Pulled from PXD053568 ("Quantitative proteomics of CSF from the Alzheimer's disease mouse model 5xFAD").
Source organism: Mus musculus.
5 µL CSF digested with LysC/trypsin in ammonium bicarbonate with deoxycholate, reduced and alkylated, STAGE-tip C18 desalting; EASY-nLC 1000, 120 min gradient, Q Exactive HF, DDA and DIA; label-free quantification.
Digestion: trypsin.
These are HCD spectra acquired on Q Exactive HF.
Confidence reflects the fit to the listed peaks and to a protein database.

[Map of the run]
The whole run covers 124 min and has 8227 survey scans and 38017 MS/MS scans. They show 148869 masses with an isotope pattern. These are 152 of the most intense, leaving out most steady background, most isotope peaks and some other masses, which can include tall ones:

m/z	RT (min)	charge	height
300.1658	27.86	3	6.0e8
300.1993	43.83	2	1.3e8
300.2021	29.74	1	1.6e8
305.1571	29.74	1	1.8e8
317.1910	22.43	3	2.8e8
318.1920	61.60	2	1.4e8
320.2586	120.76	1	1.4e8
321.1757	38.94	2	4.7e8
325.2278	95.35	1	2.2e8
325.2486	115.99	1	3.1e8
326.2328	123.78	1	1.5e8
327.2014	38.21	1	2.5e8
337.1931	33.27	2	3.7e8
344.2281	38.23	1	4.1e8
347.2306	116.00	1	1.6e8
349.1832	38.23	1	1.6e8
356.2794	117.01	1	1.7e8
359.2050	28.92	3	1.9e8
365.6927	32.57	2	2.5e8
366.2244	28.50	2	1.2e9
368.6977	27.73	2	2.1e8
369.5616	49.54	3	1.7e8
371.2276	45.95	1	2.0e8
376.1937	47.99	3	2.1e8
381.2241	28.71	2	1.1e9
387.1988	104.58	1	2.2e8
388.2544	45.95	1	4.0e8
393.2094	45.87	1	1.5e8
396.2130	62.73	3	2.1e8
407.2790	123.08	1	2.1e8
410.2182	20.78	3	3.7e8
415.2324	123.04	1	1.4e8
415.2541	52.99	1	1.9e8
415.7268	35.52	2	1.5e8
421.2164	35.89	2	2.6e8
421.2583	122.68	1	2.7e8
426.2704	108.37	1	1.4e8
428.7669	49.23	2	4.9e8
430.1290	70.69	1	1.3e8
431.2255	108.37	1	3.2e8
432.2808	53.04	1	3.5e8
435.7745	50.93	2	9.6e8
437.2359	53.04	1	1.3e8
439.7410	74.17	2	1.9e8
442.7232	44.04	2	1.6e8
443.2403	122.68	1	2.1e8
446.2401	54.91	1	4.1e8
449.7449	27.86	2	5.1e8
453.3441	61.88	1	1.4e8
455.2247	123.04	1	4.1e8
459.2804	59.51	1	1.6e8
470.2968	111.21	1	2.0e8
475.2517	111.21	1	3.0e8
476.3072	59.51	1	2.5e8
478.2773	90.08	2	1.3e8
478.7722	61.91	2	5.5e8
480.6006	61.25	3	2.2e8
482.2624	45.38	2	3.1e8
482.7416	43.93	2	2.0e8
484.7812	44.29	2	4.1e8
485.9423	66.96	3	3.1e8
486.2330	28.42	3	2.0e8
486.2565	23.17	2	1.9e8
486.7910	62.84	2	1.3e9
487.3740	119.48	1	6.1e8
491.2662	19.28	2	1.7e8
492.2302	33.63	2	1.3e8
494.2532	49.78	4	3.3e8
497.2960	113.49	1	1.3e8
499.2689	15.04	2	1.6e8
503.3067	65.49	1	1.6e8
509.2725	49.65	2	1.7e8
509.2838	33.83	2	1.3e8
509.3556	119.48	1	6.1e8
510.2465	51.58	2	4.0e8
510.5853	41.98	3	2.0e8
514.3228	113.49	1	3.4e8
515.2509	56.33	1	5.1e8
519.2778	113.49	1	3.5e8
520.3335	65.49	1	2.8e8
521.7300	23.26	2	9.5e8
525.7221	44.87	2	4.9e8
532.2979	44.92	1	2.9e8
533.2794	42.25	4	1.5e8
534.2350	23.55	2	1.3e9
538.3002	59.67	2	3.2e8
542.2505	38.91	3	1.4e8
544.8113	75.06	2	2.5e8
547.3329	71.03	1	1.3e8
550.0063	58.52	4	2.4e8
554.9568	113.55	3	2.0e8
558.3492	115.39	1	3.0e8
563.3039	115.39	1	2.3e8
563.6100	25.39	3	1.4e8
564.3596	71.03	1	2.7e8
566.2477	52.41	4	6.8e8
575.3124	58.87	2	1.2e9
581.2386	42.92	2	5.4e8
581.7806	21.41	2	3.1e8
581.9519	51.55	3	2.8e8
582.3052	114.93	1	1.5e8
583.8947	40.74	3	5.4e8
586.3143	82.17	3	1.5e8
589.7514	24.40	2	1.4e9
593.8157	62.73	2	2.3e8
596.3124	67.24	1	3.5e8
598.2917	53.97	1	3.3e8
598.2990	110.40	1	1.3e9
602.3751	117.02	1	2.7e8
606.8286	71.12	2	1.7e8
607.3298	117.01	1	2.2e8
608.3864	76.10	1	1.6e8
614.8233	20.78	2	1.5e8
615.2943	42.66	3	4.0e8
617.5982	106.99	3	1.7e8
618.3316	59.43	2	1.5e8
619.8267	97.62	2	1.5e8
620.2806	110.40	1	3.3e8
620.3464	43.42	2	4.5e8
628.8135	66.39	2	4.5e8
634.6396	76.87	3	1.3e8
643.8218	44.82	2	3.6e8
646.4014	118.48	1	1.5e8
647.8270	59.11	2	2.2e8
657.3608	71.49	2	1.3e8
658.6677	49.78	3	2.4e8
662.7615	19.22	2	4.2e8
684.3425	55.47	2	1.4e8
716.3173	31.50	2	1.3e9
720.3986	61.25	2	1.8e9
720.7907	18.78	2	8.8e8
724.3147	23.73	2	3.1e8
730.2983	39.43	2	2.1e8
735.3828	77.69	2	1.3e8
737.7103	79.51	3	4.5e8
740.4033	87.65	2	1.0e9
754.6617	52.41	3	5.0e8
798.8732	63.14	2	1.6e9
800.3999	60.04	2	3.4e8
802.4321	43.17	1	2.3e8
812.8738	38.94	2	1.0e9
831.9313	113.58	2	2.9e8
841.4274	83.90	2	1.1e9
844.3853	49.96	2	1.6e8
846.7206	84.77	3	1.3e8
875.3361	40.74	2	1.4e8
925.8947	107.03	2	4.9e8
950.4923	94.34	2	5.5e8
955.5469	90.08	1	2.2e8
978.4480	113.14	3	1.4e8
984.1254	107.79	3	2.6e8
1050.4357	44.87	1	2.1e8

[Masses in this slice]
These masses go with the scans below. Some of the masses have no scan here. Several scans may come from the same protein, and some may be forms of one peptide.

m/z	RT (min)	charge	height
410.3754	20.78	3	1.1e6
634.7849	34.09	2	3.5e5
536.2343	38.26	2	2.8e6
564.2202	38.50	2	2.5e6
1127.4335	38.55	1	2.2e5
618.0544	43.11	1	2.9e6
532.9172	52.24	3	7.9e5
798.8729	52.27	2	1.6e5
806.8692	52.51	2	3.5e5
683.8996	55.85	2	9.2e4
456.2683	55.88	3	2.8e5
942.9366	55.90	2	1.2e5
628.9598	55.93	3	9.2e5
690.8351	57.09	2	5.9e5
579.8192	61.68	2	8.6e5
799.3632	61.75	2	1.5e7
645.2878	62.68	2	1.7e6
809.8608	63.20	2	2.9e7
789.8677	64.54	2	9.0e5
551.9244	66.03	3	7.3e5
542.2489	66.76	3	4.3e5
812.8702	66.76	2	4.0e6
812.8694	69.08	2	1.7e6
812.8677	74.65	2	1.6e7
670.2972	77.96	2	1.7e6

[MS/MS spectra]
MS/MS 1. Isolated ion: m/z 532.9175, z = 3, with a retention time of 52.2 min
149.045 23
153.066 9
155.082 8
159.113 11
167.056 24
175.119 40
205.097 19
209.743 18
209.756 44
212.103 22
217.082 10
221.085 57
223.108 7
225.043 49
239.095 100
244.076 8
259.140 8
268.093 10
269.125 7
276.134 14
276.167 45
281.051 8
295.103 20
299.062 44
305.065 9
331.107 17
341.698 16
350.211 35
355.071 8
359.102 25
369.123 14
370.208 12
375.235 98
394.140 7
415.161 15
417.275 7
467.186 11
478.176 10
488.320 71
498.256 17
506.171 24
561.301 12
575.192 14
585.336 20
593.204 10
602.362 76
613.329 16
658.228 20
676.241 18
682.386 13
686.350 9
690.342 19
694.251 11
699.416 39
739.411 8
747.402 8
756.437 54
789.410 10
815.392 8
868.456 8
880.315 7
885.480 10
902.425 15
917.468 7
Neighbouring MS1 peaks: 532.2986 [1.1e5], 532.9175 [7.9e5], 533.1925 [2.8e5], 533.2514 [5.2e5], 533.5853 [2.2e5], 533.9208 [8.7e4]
Possible identities:
1) DTC[Carbamidomethyl]FSTEGPNLVTR (99%)
From: Albumin (Alb, P07724)
Fragment ions: 155.082 GP internal; 175.119 y_1+; 212.103 PN internal; 217.082 b_2+; 259.140 y_2-NH3+; 269.125 GPN internal; 276.167 y_2+; 341.698 y_6-NH3++; 350.211 y_6++; 359.102 b_3-H2O+; 370.208 y_7-NH3++; 375.235 y_3+; 488.320 y_4+; 506.171 b_4-H2O+; 585.336 y_5-NH3+; 593.204 b_5-H2O+; 602.362 y_5+; 682.386 y_6-NH3+; 694.251 b_6-H2O+; 699.416 y_6+; 739.411 y_7-NH3+; 756.437 y_7+; 868.456 y_8-NH3+; 880.315 b_8-H2O+; 885.480 y_8+

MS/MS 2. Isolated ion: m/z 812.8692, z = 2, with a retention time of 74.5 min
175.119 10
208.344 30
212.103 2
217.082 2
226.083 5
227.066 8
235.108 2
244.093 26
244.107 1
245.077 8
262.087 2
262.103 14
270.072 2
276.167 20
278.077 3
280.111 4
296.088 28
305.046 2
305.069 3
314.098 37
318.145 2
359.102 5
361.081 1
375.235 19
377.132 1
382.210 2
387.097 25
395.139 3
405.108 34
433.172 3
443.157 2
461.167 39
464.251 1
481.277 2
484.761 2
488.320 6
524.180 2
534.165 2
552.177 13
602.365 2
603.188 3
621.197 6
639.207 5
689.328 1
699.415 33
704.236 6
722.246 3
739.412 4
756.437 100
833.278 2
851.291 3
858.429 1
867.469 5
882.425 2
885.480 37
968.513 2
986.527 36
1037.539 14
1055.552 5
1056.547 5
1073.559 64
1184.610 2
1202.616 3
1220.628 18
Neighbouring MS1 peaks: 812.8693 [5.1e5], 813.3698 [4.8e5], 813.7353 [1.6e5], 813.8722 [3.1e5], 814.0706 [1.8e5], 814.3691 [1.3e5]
Compared with scan 1, this peptide measures about 27.99 Da heavier. Shared peaks include scan 1's y_1+, y_2+, y_3+, y_4+, y_5+, y_6+, y_7+ and y_8+. Shifted by that mass: that scan's b_2+ to 245.077.
Possible identities:
1) [Formyl]-DTC[Carbamidomethyl]FSTEGPNLVTR (75%)
2) DT[Formyl]C[Carbamidomethyl]FSTEGPNLVTR (10%)
From: Albumin (Alb, P07724)
Fragment ions under the best match: 175.119 y_1+; 212.103 PN internal; 217.082 a_2+; 227.066 b_2-H2O+; 235.108 FS internal; 245.077 b_2+; 262.087 TC[Carbamidomethyl] internal; 276.167 y_2+; 375.235 y_3+; 382.210 GPNL internal; 387.097 b_3-H2O+; 395.139 C[Carbamidomethyl]FS internal; 405.108 b_3+; 484.761 y_9-H2O++; 488.320 y_4+; 524.180 a_4+; 534.165 b_4-H2O+; 552.177 b_4+; 602.365 y_5+; 621.197 b_5-H2O+; 639.207 b_5+; 699.415 y_6+; 722.246 b_6-H2O+; 739.412 y_7-NH3+; 756.437 y_7+; 851.291 b_7-H2O+; 867.469 y_8-H2O+; 885.480 y_8+; 968.513 y_9-H2O+; 986.527 y_9+; 1055.552 y_10-H2O+; 1056.547 y_10-H2O+ 13C; 1073.559 y_10+; 1202.616 y_11-H2O+; 1220.628 y_11+

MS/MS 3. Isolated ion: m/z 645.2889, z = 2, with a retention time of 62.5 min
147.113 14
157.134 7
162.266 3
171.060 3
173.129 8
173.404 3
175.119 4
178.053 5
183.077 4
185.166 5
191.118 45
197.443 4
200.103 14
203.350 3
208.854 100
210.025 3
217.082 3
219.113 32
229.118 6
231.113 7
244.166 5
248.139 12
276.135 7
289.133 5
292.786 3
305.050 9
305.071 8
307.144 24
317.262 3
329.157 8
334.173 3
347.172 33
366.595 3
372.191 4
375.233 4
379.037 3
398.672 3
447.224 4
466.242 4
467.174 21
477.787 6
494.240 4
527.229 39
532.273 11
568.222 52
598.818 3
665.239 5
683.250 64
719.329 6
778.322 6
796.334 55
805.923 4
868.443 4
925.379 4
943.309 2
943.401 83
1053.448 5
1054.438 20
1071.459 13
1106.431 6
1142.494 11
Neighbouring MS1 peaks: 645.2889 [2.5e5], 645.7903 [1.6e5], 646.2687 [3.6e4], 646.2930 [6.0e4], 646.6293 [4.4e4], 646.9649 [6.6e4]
Possible identities:
1) FAQFLDTC[Carbamidomethyl]C[Carbamidomethyl]K (99%)
From: Albumin (Alb, P07724)
Fragment ions: 147.113 y_1+; 191.118 a_2+; 200.103 AQ internal; 217.082 DT internal; 219.113 b_2+; 229.118 LD internal; 248.139 QF-CO internal; 276.135 QF internal; 289.133 y_2-H2O+; 307.144 y_2+; 347.172 b_3+; 398.672 y_6++; 466.242 a_4+; 467.174 y_3+; 494.240 b_4+; 527.229 y_8-H2O++; 568.222 y_4+; 665.239 y_5-H2O+; 683.250 y_5+; 778.322 y_6-H2O+; 796.334 y_6+; 943.401 y_7+; 1053.448 y_8-H2O+; 1054.438 y_8-NH3+; 1071.459 y_8+; 1142.494 y_9+

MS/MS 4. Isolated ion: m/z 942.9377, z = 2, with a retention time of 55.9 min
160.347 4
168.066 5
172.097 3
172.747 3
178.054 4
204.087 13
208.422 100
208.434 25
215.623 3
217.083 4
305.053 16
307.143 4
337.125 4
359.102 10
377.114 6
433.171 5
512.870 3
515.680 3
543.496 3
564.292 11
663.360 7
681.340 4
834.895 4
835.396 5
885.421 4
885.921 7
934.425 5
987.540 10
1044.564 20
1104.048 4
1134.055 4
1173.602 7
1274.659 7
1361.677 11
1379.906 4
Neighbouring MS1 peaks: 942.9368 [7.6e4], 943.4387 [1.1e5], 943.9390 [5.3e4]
Relative to scan 1, the neutral mass is about 288.13 Da heavier. Recurring here: that scan's b_2+. Shifted by that mass: that scan's y_2+ to 564.292 (y_4+ here), y_3+ to 663.360 (y_5+ here), y_6+ to 987.540 (y_8+ here), y_7+ to 1044.564 (y_9+ here), y_8+ to 1173.602 (y_10+ here).
Possible identities:
1) DTC[Carbamidomethyl]FSTEGPNLVTRC[Carbamidomethyl]K (99%)
From: Albumin (Alb, P07724)
Fragment ions: 217.083 b_2+; 307.143 y_2+; 359.102 b_3-H2O+; 377.114 b_3+; 564.292 y_4+; 663.360 y_5+; 681.340 y_12++; 834.895 y_14++; 835.396 y_14++ 13C; 885.421 y_15++; 885.921 y_15++ 13C; 934.425 precursor-NH3++; 987.540 y_8+; 1044.564 y_9+; 1173.602 y_10+; 1274.659 y_11+; 1361.677 y_12+

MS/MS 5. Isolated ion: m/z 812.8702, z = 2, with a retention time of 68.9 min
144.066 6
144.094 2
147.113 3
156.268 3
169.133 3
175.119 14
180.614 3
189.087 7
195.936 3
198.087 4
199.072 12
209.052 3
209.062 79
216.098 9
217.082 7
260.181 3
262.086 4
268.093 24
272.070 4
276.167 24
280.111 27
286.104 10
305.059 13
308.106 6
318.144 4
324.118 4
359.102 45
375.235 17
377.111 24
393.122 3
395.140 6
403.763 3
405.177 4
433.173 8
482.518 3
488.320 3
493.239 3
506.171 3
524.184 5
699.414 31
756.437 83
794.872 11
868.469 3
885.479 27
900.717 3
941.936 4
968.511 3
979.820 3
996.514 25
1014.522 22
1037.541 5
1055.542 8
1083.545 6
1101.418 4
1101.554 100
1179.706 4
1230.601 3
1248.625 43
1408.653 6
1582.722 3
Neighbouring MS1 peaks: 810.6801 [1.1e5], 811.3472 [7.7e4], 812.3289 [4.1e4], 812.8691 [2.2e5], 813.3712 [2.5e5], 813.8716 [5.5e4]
Compared with scan 1, this peptide measures about 28.00 Da heavier. The peaks in common include that scan's b_2+, y_1+, y_2+, y_3+, y_4+, y_6+, y_7+ and y_8+.
Possible identities:
1) DTC[Carbamidomethyl]FST[Formyl]EGPNLVTR (85%)
From: Albumin (Alb, P07724)
Fragment ions: 175.119 y_1+; 189.087 a_2+; 199.072 b_2-H2O+; 217.082 b_2+; 262.086 TC[Carbamidomethyl] internal; 276.167 y_2+; 280.111 C[Carbamidomethyl]F-CO internal; 308.106 C[Carbamidomethyl]F internal; 359.102 b_3-H2O+; 375.235 y_3+; 377.111 b_3+; 395.140 C[Carbamidomethyl]FS internal; 488.320 y_4+; 506.171 b_4-H2O+; 524.184 b_4+; 699.414 y_6+; 756.437 y_7+; 885.479 y_8+; 996.514 y_9-H2O+; 1014.522 y_9+; 1083.545 y_10-H2O+; 1101.554 y_10+; 1230.601 y_11-H2O+; 1248.625 y_11+; 1408.653 y_12+

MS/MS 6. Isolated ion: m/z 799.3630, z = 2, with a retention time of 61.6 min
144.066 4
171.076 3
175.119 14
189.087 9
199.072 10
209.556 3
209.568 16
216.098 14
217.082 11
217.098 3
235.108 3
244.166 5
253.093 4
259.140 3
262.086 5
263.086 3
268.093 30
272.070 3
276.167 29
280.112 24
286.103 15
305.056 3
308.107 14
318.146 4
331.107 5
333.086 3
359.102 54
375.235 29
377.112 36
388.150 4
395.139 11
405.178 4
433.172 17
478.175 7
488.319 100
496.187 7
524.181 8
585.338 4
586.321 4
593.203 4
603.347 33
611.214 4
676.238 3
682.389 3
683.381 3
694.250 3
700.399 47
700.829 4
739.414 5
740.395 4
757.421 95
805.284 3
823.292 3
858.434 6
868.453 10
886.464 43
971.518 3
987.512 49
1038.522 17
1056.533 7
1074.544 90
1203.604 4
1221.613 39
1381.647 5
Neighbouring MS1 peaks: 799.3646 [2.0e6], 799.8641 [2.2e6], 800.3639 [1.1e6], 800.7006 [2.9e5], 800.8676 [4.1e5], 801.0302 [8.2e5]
Compared with scan 1, this peptide measures about 0.98 Da heavier. The peaks in common include that scan's b_2+, y_1+, y_2+, y_3+ and y_4+. Shifted by that mass: that scan's y_5+ to 603.347, y_6+ to 700.399, y_7+ to 757.421, y_8+ to 886.464.
Possible identities:
1) DTC[Carbamidomethyl]FSTEGPN[Deamidated]LVTR (99%)
From: Albumin (Alb, P07724)
Fragment ions: 175.119 y_1+; 189.087 a_2+; 199.072 b_2-H2O+; 217.082 b_2+; 217.098 FS-H2O internal; 235.108 FS internal; 259.140 y_2-NH3+; 262.086 TC[Carbamidomethyl] internal; 276.167 y_2+; 280.112 C[Carbamidomethyl]F-CO internal; 308.107 C[Carbamidomethyl]F internal; 359.102 b_3-H2O+; 375.235 y_3+; 377.112 b_3+; 395.139 C[Carbamidomethyl]FS internal; 488.319 y_4+; 496.187 a_4+; 524.181 b_4+; 585.338 y_5-H2O+; 586.321 y_5-NH3+; 593.203 b_5-H2O+; 603.347 y_5+; 611.214 b_5+; 682.389 y_6-H2O+; 694.250 b_6-H2O+; 700.399 y_6+; 739.414 y_7-H2O+; 740.395 y_7-NH3+; 757.421 y_7+; 823.292 b_7-H2O+; 868.453 y_8-H2O+; 886.464 y_8+; 987.512 y_9+; 1056.533 y_10-H2O+; 1074.544 y_10+; 1203.604 y_11-H2O+; 1221.613 y_11+; 1381.647 y_12+

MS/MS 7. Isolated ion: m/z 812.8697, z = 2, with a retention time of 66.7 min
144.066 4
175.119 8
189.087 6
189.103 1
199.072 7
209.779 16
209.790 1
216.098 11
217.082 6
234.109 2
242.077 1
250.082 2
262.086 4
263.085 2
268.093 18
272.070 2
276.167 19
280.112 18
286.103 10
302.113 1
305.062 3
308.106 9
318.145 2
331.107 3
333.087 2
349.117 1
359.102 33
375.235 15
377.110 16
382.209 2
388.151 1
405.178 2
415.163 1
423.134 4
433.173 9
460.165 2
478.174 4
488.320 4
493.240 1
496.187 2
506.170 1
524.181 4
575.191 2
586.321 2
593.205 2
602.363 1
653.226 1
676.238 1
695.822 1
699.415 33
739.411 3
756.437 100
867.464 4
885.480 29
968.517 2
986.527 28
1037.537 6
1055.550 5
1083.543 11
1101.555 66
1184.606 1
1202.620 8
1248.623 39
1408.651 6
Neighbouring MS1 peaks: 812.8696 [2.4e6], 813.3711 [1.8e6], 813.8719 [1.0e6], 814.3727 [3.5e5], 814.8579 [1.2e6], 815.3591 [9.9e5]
The same precursor as scan 5, but 2 min earlier. A modification may sit on another residue here, which would move the fragments between the two sites. The peaks in common include scan 5's y_3+, y_4+, y_6+, y_7+, y_8+, y_10+, y_11+ and y_12+.
Possible identities:
1) DTC[Carbamidomethyl]FS[Formyl]TEGPNLVTR (90%)
From: Albumin (Alb, P07724)
Fragment ions: 175.119 y_1+; 189.087 a_2+; 199.072 b_2-H2O+; 217.082 b_2+; 262.086 TC[Carbamidomethyl] internal; 276.167 y_2+; 280.112 C[Carbamidomethyl]F-CO internal; 308.106 C[Carbamidomethyl]F internal; 349.117 a_3+; 359.102 b_3-H2O+; 375.235 y_3+; 377.110 b_3+; 382.209 GPNL internal; 423.134 C[Carbamidomethyl]FS[Formyl] internal; 488.320 y_4+; 496.187 a_4+; 506.170 b_4-H2O+; 524.181 b_4+; 602.363 y_5+; 695.822 y_12-H2O++; 699.415 y_6+; 739.411 y_7-NH3+; 756.437 y_7+; 867.464 y_8-H2O+; 885.480 y_8+; 968.517 y_9-H2O+; 986.527 y_9+; 1083.543 y_10-H2O+; 1101.555 y_10+; 1248.623 y_11+; 1408.651 y_12+

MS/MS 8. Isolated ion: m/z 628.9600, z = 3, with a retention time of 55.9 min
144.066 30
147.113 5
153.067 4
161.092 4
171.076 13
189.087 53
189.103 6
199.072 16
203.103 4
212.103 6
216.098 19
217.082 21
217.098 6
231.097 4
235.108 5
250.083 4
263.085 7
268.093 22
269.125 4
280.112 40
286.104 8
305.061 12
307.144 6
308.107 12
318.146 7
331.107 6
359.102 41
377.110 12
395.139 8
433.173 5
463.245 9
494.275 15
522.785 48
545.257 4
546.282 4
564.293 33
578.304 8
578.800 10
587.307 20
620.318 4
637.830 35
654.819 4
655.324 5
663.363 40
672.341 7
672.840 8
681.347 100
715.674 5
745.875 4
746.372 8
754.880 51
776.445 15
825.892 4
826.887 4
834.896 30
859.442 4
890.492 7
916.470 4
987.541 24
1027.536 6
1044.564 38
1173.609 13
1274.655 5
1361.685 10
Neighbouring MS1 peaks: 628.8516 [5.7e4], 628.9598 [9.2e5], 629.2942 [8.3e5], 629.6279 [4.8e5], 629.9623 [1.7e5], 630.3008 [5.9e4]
The same neutral mass as scan 4, at another charge and at about the same time. Recurring here: scan 4's y_5+, y_8+, y_9+, y_10+, y_11+, y_12+, y_12++ and y_14++.
Possible identities:
1) DTC[Carbamidomethyl]FSTEGPNLVTRC[Carbamidomethyl]K (99%)
From: Albumin (Alb, P07724)
Fragment ions: 147.113 y_1+; 189.087 a_2+; 199.072 b_2-H2O+; 203.103 TE-CO internal; 212.103 PN internal; 217.082 b_2+; 217.098 FS-H2O internal; 231.097 TE internal; 235.108 FS internal; 269.125 GPN internal; 280.112 C[Carbamidomethyl]F-CO internal; 307.144 y_2+; 308.107 C[Carbamidomethyl]F internal; 359.102 b_3-H2O+; 377.110 b_3+; 395.139 C[Carbamidomethyl]FS internal; 463.245 y_3+; 494.275 y_8++; 522.785 y_9++; 546.282 y_4-H2O+; 564.293 y_4+; 578.304 y_10-H2O++; 578.800 y_10-H2O++ 13C; 587.307 y_10++; 637.830 y_11++; 663.363 y_5+; 672.341 y_12-H2O++; 672.840 y_12-NH3++; 681.347 y_12++; 745.875 y_13-H2O++; 746.372 y_13-NH3++; 754.880 y_13++; 776.445 y_6+; 825.892 y_14-H2O++; 834.896 y_14++; 890.492 y_7+; 987.541 y_8+; 1027.536 y_9-NH3+; 1044.564 y_9+; 1173.609 y_10+; 1274.655 y_11+; 1361.685 y_12+

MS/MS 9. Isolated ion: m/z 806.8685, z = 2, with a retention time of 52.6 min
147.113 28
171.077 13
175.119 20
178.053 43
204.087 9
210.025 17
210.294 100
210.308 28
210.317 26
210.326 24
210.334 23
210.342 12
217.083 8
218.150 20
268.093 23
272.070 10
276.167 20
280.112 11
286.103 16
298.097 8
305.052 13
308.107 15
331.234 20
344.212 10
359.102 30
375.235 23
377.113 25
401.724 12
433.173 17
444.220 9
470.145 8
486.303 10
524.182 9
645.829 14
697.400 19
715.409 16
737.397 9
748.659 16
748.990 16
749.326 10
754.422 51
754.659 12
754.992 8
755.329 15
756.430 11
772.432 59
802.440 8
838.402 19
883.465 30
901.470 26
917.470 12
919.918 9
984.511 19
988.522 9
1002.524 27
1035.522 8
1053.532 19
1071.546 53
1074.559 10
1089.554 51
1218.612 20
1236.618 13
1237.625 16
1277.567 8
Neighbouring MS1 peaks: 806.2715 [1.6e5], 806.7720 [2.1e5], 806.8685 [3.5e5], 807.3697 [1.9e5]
Against scan 1, this peptide measures about 15.99 Da heavier. Shared peaks include scan 1's b_2+, y_1+, y_2+ and y_3+. Shifted by that mass: scan 1's y_6+ to 715.409, y_7+ to 772.432, y_8+ to 901.470.
Possible identities:
1) DTC[Carbamidomethyl]FSTEGP[Oxidation]NLVTR (70%)
From: Albumin (Alb, P07724), if the peptide is right
Fragment ions: 171.077 GP[Oxidation] internal; 175.119 y_1+; 217.083 b_2+; 276.167 y_2+; 280.112 C[Carbamidomethyl]F-CO internal; 308.107 C[Carbamidomethyl]F internal; 359.102 b_3-H2O+; 375.235 y_3+; 377.113 b_3+; 524.182 b_4+; 697.400 y_6-H2O+; 715.409 y_6+; 754.422 y_7-H2O+; 772.432 y_7+; 883.465 y_8-H2O+; 901.470 y_8+; 984.511 y_9-H2O+; 1002.524 y_9+; 1071.546 y_10-H2O+; 1089.554 y_10+; 1218.612 y_11-H2O+; 1236.618 y_11+; 1237.625 y_11+ 13C

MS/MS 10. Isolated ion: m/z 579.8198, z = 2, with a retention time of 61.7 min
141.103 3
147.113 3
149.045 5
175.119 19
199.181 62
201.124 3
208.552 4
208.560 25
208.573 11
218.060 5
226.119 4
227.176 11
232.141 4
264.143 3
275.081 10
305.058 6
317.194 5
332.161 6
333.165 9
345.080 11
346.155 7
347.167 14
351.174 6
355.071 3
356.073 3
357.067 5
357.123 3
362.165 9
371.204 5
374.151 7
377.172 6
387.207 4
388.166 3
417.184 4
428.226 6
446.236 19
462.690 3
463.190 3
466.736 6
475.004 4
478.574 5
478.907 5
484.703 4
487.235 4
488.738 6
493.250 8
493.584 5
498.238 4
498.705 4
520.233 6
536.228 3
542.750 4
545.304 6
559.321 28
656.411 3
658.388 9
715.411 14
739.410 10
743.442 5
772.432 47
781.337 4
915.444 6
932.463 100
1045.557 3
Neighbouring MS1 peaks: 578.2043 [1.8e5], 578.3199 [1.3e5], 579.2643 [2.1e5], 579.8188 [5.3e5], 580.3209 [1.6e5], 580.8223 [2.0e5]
Possible identities:
1) LIC[Carbamidomethyl]GGVLVGDR (99%)
From: Kallikrein-8 (Klk8, Q61955)
Fragment ions: 175.119 y_1+; 199.181 a_2+; 218.060 C[Carbamidomethyl]G internal; 227.176 b_2+; 275.081 C[Carbamidomethyl]GG internal; 347.167 y_3+; 374.151 C[Carbamidomethyl]GGV internal; 387.207 b_3+; 388.166 IC[Carbamidomethyl]GG internal; 428.226 y_4-H2O+; 446.236 y_4+; 466.736 y_9++; 559.321 y_5+; 658.388 y_6+; 715.411 y_7+; 772.432 y_8+; 915.444 y_9-NH3+; 932.463 y_9+; 1045.557 y_10+

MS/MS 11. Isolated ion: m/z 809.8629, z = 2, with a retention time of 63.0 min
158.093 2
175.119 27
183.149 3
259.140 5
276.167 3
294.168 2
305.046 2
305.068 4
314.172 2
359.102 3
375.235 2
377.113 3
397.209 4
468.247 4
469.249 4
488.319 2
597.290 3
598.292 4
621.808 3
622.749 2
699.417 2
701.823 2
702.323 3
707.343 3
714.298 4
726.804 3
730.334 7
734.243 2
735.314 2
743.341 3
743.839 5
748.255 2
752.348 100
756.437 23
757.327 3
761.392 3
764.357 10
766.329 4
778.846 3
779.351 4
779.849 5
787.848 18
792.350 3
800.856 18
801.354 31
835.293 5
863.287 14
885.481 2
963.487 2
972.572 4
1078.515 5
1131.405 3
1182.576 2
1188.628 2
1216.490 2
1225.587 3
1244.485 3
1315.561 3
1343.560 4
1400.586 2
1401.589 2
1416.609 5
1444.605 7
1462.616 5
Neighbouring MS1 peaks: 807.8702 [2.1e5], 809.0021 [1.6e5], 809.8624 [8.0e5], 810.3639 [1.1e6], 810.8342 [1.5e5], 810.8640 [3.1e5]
Possible identities: none found

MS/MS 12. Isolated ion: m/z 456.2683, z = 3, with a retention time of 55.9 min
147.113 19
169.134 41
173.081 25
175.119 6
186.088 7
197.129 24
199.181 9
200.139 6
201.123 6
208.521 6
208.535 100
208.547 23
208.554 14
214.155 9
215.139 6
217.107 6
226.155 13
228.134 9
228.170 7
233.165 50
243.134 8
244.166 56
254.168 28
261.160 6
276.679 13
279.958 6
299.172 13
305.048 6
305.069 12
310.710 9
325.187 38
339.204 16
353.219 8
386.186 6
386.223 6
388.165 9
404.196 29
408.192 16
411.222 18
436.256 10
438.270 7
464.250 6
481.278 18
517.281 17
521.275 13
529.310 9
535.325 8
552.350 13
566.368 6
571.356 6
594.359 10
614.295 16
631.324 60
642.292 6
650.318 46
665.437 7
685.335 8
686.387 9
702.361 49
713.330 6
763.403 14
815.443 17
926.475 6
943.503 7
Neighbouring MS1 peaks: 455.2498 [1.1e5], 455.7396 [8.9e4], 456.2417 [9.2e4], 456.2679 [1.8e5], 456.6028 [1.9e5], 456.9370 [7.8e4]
Possible identities:
1) VKPVQLANLC[Carbamidomethyl]PK (99%)
From: Kallikrein-8 (Klk8, Q61955)
Fragment ions: 147.113 y_1+; 226.155 y_2-H2O+; 228.170 b_2+; 244.166 y_2+; 276.679 b_5++; 299.172 LAN internal; 325.187 PVQ internal; 386.186 y_3-H2O+; 388.165 NLC[Carbamidomethyl] internal; 404.196 y_3+; 438.270 PVQL internal; 517.281 y_4+; 535.325 b_5-NH3+; 552.350 b_5+; 614.295 y_5-NH3+; 631.324 y_5+; 665.437 b_6+; 685.335 y_6-NH3+; 702.361 y_6+; 815.443 y_7+; 926.475 y_8-NH3+; 943.503 y_8+

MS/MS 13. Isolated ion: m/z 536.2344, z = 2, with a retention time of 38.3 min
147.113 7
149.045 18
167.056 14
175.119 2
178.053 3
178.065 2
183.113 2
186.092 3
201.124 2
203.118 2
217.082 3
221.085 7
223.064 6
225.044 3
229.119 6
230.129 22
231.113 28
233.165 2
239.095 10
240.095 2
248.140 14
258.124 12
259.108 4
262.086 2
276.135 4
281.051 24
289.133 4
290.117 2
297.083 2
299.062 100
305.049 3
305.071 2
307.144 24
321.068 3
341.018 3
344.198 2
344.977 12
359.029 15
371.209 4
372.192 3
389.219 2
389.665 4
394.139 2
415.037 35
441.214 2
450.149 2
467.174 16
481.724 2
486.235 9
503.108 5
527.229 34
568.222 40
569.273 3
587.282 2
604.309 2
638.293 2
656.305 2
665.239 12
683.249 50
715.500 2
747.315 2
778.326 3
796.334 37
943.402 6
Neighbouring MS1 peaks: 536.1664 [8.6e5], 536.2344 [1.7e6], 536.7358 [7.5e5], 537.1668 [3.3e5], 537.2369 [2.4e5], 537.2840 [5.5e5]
Relative to scan 3, the neutral mass is about 218.11 Da lighter. Shared peaks include scan 3's y_1+, y_2+, y_3+, y_4+, y_5+, y_6+ and y_7+. Moved by the same mass: that scan's b_4+ to 276.135 (b_2+ here).
Possible identities:
1) QFLDTC[Carbamidomethyl]C[Carbamidomethyl]K (99%)
From: Albumin (Alb, P07724)
Fragment ions: 147.113 y_1+; 201.124 LD-CO internal; 217.082 DT internal; 229.119 LD internal; 248.140 a_2+; 258.124 b_2-H2O+; 259.108 b_2-NH3+; 262.086 TC[Carbamidomethyl] internal; 276.135 b_2+; 289.133 y_2-H2O+; 290.117 y_2-NH3+; 307.144 y_2+; 321.068 C[Carbamidomethyl]C[Carbamidomethyl] internal; 371.209 b_3-H2O+; 372.192 b_3-NH3+; 389.219 b_3+; 389.665 y_6-H2O++; 450.149 y_3-NH3+; 467.174 y_3+; 486.235 b_4-H2O+; 527.229 precursor-H2O++; 568.222 y_4+; 587.282 b_5-H2O+; 665.239 y_5-H2O+; 683.249 y_5+; 747.315 b_6-H2O+; 778.326 y_6-H2O+; 796.334 y_6+; 943.402 y_7+

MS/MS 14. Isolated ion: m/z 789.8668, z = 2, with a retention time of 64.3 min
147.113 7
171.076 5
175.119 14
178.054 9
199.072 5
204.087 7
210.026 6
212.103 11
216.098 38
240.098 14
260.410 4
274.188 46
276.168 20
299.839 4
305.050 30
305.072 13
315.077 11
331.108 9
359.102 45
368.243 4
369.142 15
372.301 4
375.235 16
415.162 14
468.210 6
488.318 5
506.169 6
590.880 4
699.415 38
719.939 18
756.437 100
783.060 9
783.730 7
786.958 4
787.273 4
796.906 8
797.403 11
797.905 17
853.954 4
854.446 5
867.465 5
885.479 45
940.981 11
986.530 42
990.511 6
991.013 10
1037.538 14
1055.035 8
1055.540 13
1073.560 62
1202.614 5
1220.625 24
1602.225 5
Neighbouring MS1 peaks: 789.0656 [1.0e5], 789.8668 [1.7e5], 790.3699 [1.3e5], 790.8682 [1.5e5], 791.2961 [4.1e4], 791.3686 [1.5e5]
Relative to scan 1, the neutral mass is about 18.01 Da lighter. The peaks in common include that scan's y_1+, y_2+, y_3+, y_4+, y_6+, y_7+ and y_8+. Moved by the same mass: scan 1's b_2+ to 199.072.
Possible identities:
1) D[Dehydrated]TC[Carbamidomethyl]FSTEGPNLVTR (65%)
2) DT[Dehydrated]C[Carbamidomethyl]FSTEGPNLVTR (25%)
From: Albumin (Alb, P07724)
Fragment ions under the best match: 171.076 a_2+; 175.119 y_1+; 199.072 b_2+; 212.103 PN internal; 276.168 y_2+; 331.108 a_3+; 359.102 b_3+; 375.235 y_3+; 488.318 y_4+; 506.169 b_4+; 699.415 y_6+; 756.437 y_7+; 867.465 y_8-H2O+; 885.479 y_8+; 986.530 y_9+; 1055.540 y_10-H2O+; 1073.560 y_10+; 1202.614 y_11-H2O+; 1220.625 y_11+

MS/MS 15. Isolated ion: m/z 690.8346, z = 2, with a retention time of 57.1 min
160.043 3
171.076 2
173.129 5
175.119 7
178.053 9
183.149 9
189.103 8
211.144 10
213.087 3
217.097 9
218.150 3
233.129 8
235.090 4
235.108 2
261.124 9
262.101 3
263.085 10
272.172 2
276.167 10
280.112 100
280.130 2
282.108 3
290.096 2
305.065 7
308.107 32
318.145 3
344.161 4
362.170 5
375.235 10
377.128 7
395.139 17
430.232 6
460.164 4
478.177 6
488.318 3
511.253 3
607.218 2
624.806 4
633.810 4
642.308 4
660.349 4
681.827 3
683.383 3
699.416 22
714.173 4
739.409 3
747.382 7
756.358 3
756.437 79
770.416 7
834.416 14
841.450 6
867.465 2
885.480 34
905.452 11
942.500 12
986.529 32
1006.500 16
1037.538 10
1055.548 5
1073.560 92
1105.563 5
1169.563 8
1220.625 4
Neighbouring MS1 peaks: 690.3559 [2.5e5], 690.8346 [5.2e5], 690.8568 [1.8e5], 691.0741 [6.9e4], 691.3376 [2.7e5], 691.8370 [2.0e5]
Against scan 1, this peptide measures about 216.08 Da lighter. Shared peaks include that scan's y_1+, y_2+, y_3+, y_4+, y_6+, y_7+ and y_8+.
Possible identities:
1) C[Carbamidomethyl]FSTEGPNLVTR (99%)
From: Albumin (Alb, P07724)
Fragment ions: 175.119 y_1+; 217.097 FS-H2O internal; 235.108 FS internal; 276.167 y_2+; 280.112 a_2+; 290.096 b_2-H2O+; 308.107 b_2+; 375.235 y_3+; 377.128 b_3-H2O+; 395.139 b_3+; 478.177 b_4-H2O+; 488.318 y_4+; 607.218 b_5-H2O+; 681.827 precursor-H2O++; 699.416 y_6+; 739.409 y_7-NH3+; 756.437 y_7+; 867.465 y_8-H2O+; 885.480 y_8+; 986.529 y_9+; 1055.548 y_10-H2O+; 1073.560 y_10+; 1220.625 y_11+

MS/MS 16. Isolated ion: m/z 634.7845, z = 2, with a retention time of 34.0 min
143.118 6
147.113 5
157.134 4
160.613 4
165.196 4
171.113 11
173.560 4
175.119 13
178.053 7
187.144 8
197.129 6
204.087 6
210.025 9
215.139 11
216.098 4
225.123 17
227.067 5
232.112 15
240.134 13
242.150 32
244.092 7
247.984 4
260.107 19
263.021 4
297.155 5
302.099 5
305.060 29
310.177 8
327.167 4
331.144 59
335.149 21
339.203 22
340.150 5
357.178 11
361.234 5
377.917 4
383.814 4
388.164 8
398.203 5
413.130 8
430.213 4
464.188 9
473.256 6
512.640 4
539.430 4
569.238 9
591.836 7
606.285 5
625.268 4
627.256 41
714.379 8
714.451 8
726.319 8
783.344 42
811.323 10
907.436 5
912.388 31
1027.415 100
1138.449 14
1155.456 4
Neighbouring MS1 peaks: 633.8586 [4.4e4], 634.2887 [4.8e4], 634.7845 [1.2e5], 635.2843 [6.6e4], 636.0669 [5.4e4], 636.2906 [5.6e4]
Possible identities:
1) LQDEGVYEC[Carbamidomethyl]R (99%)
From: V-set and transmembrane domain-containing protein 2B (Vstm2b, Q9JME9)
Fragment ions: 175.119 y_1+; 216.098 QD-CO internal; 225.123 b_2-NH3+; 242.150 b_2+; 244.092 QD internal; 302.099 DEG internal; 335.149 y_2+; 340.150 b_3-NH3+; 357.178 b_3+; 464.188 y_3+; 569.238 y_9-H2O++; 627.256 y_4+; 726.319 y_5+; 783.344 y_6+; 912.388 y_7+; 1027.415 y_8+; 1138.449 y_9-NH3+

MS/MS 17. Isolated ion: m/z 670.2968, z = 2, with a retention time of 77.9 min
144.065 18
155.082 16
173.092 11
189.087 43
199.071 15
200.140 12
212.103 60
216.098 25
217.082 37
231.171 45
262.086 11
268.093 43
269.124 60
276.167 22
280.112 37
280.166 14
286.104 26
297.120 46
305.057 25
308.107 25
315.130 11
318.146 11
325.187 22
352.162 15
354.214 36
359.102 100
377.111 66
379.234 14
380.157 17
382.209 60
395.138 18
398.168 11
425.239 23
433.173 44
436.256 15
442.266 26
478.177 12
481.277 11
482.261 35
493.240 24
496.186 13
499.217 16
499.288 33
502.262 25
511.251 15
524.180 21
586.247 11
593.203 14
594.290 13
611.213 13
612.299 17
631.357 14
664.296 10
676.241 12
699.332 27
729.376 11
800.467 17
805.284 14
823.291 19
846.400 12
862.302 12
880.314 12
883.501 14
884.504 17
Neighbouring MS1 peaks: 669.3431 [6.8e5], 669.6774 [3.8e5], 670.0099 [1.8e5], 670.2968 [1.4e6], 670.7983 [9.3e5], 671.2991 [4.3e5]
Against scan 1, this peptide measures about 257.15 Da lighter. Shared peaks include that scan's b_2+. Shifted by that mass: scan 1's y_4+ to 231.171 (y_2+ here), y_6+ to 442.266 (y_4+ here), y_7+ to 499.288 (y_5+ here).
Possible identities:
1) DTC[Carbamidomethyl]FSTEGPNLV (99%)
From: Albumin (Alb, P07724)
Fragment ions: 189.087 a_2+; 199.071 b_2-H2O+; 217.082 b_2+; 231.171 y_2+; 269.124 GPN internal; 325.187 PNL internal; 359.102 b_3-H2O+; 377.111 b_3+; 382.209 GPNL internal; 395.138 C[Carbamidomethyl]FS internal; 398.168 EGPN internal; 425.239 y_4-NH3+; 442.266 y_4+; 482.261 y_5-NH3+; 496.186 a_4+; 499.288 y_5+; 524.180 b_4+; 593.203 b_5-H2O+; 611.213 b_5+; 729.376 y_7+; 823.291 b_7-H2O+; 880.314 b_8-H2O+

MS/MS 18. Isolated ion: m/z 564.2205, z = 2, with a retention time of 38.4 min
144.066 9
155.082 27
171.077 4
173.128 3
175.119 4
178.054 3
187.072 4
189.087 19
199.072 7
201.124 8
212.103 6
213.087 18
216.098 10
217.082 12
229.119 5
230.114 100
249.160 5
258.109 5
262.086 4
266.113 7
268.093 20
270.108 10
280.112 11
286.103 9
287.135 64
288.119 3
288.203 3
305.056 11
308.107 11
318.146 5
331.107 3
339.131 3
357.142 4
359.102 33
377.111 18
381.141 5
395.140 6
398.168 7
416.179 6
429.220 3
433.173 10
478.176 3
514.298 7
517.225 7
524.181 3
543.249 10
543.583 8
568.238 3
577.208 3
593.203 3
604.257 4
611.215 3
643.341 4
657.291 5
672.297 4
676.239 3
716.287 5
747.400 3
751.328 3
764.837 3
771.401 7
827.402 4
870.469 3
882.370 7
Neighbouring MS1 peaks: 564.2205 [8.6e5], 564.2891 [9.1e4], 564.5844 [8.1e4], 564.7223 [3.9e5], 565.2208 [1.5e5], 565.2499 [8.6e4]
Against scan 17, this peptide measures about 212.15 Da lighter. Recurring here: that scan's b_2+, b_3+, b_4+ and b_5+. Moved by the same mass: scan 17's y_4+ to 230.114 (y_2+ here), y_5+ to 287.135 (y_3+ here), y_7+ to 517.225 (y_5+ here).
Possible identities:
1) DTC[Carbamidomethyl]FSTEGPN (99%)
From: Albumin (Alb, P07724)
Fragment ions: 155.082 GP internal; 187.072 EG internal; 189.087 a_2+; 199.072 b_2-H2O+; 212.103 y_2-H2O+; 213.087 y_2-NH3+; 217.082 b_2+; 230.114 y_2+; 262.086 TC[Carbamidomethyl] internal; 270.108 y_3-NH3+; 280.112 C[Carbamidomethyl]F-CO internal; 287.135 y_3+; 288.119 TEG internal; 308.107 C[Carbamidomethyl]F internal; 359.102 b_3-H2O+; 377.111 b_3+; 395.140 C[Carbamidomethyl]FS internal; 398.168 y_4-H2O+; 416.179 y_4+; 517.225 y_5+; 524.181 b_4+; 593.203 b_5-H2O+; 604.257 y_6+; 611.215 b_5+; 751.328 y_7+

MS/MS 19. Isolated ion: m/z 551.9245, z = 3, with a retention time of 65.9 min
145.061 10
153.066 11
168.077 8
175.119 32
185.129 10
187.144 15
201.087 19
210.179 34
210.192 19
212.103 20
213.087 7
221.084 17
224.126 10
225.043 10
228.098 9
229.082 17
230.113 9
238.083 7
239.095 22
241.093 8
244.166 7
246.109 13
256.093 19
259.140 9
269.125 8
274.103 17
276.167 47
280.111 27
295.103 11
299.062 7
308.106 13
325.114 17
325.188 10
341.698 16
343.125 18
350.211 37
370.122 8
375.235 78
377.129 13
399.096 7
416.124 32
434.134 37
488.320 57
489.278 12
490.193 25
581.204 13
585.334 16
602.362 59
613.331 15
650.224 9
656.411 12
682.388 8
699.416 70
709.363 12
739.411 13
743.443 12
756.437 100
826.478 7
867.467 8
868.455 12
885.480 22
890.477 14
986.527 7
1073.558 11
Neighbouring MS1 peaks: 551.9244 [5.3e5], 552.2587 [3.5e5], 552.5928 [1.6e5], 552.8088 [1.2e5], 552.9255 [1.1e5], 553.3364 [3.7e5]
Compared with scan 1, this peptide measures about 57.02 Da heavier. Recurring here: scan 1's y_2+, y_3+, y_4+, y_5+, y_6+, y_6++, y_7+ and y_8+. Shifted by that mass: that scan's b_2+ to 274.103.
Possible identities:
1) [Carbamidomethyl]-DTC[Carbamidomethyl]FSTEGPNLVTR (75%)
From: Albumin (Alb, P07724), if the peptide is right
Fragment ions: 145.061 a_1+; 175.119 y_1+; 212.103 PN internal; 246.109 a_2+; 256.093 b_2-H2O+; 259.140 y_2-NH3+; 269.125 GPN internal; 274.103 b_2+; 276.167 y_2+; 280.111 C[Carbamidomethyl]F-CO internal; 308.106 C[Carbamidomethyl]F internal; 325.188 PNL internal; 341.698 y_6-NH3++; 350.211 y_6++; 375.235 y_3+; 416.124 b_3-H2O+; 434.134 b_3+; 488.320 y_4+; 581.204 b_4+; 585.334 y_5-NH3+; 602.362 y_5+; 650.224 b_5-H2O+; 682.388 y_6-NH3+; 699.416 y_6+; 739.411 y_7-NH3+; 756.437 y_7+; 867.467 y_8-H2O+; 868.455 y_8-NH3+; 885.480 y_8+; 986.527 y_9+; 1073.558 y_10+

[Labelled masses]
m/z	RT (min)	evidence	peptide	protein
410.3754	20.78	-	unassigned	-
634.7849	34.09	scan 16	LQDEGVYEC[Carbamidomethyl]R	Vstm2b
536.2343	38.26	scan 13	QFLDTC[Carbamidomethyl]C[Carbamidomethyl]K	Alb
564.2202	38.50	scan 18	DTC[Carbamidomethyl]FSTEGPN	Alb
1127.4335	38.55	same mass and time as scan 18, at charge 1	DTC[Carbamidomethyl]FSTEGPN	Alb
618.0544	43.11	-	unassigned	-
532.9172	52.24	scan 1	DTC[Carbamidomethyl]FSTEGPNLVTR	Alb
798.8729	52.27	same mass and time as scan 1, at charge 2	DTC[Carbamidomethyl]FSTEGPNLVTR	Alb
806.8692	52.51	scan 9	DTC[Carbamidomethyl]FSTEGP[Oxidation]NLVTR (uncertain)	Alb, if the peptide is right
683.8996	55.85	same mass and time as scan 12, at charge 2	VKPVQLANLC[Carbamidomethyl]PK	Klk8
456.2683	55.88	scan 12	VKPVQLANLC[Carbamidomethyl]PK	Klk8
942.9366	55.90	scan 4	DTC[Carbamidomethyl]FSTEGPNLVTRC[Carbamidomethyl]K	Alb
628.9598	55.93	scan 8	DTC[Carbamidomethyl]FSTEGPNLVTRC[Carbamidomethyl]K	Alb
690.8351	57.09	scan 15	C[Carbamidomethyl]FSTEGPNLVTR	Alb
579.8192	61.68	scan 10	LIC[Carbamidomethyl]GGVLVGDR	Klk8
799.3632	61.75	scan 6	DTC[Carbamidomethyl]FSTEGPN[Deamidated]LVTR	Alb
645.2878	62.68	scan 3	FAQFLDTC[Carbamidomethyl]C[Carbamidomethyl]K	Alb
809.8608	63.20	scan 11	unassigned	-
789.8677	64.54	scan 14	D[Dehydrated]TC[Carbamidomethyl]FSTEGPNLVTR (site uncertain)	Alb
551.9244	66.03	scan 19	[Carbamidomethyl]-DTC[Carbamidomethyl]FSTEGPNLVTR (uncertain)	Alb, if the peptide is right
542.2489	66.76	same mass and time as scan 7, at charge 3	DTC[Carbamidomethyl]FS[Formyl]TEGPNLVTR	Alb
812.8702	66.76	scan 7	DTC[Carbamidomethyl]FS[Formyl]TEGPNLVTR	Alb
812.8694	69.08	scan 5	DTC[Carbamidomethyl]FST[Formyl]EGPNLVTR	Alb
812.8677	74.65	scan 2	[Formyl]-DTC[Carbamidomethyl]FSTEGPNLVTR (site uncertain)	Alb
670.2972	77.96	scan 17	DTC[Carbamidomethyl]FSTEGPNLV	Alb

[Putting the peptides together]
- Scans 1, 2, 3, 4, 5, 6, 7, 8, 13, 14, 15, 17 and 18: 7 peptides of Albumin (Alb, P07724). These scans cover residues 575-584 and 589-604 of its 608 residues. Scans 9 and 19 may belong here too.
- Scans 10 and 12: 2 peptides of Kallikrein-8 (Klk8, Q61955). These scans cover residues 56-66 and 136-147 of its 260 residues.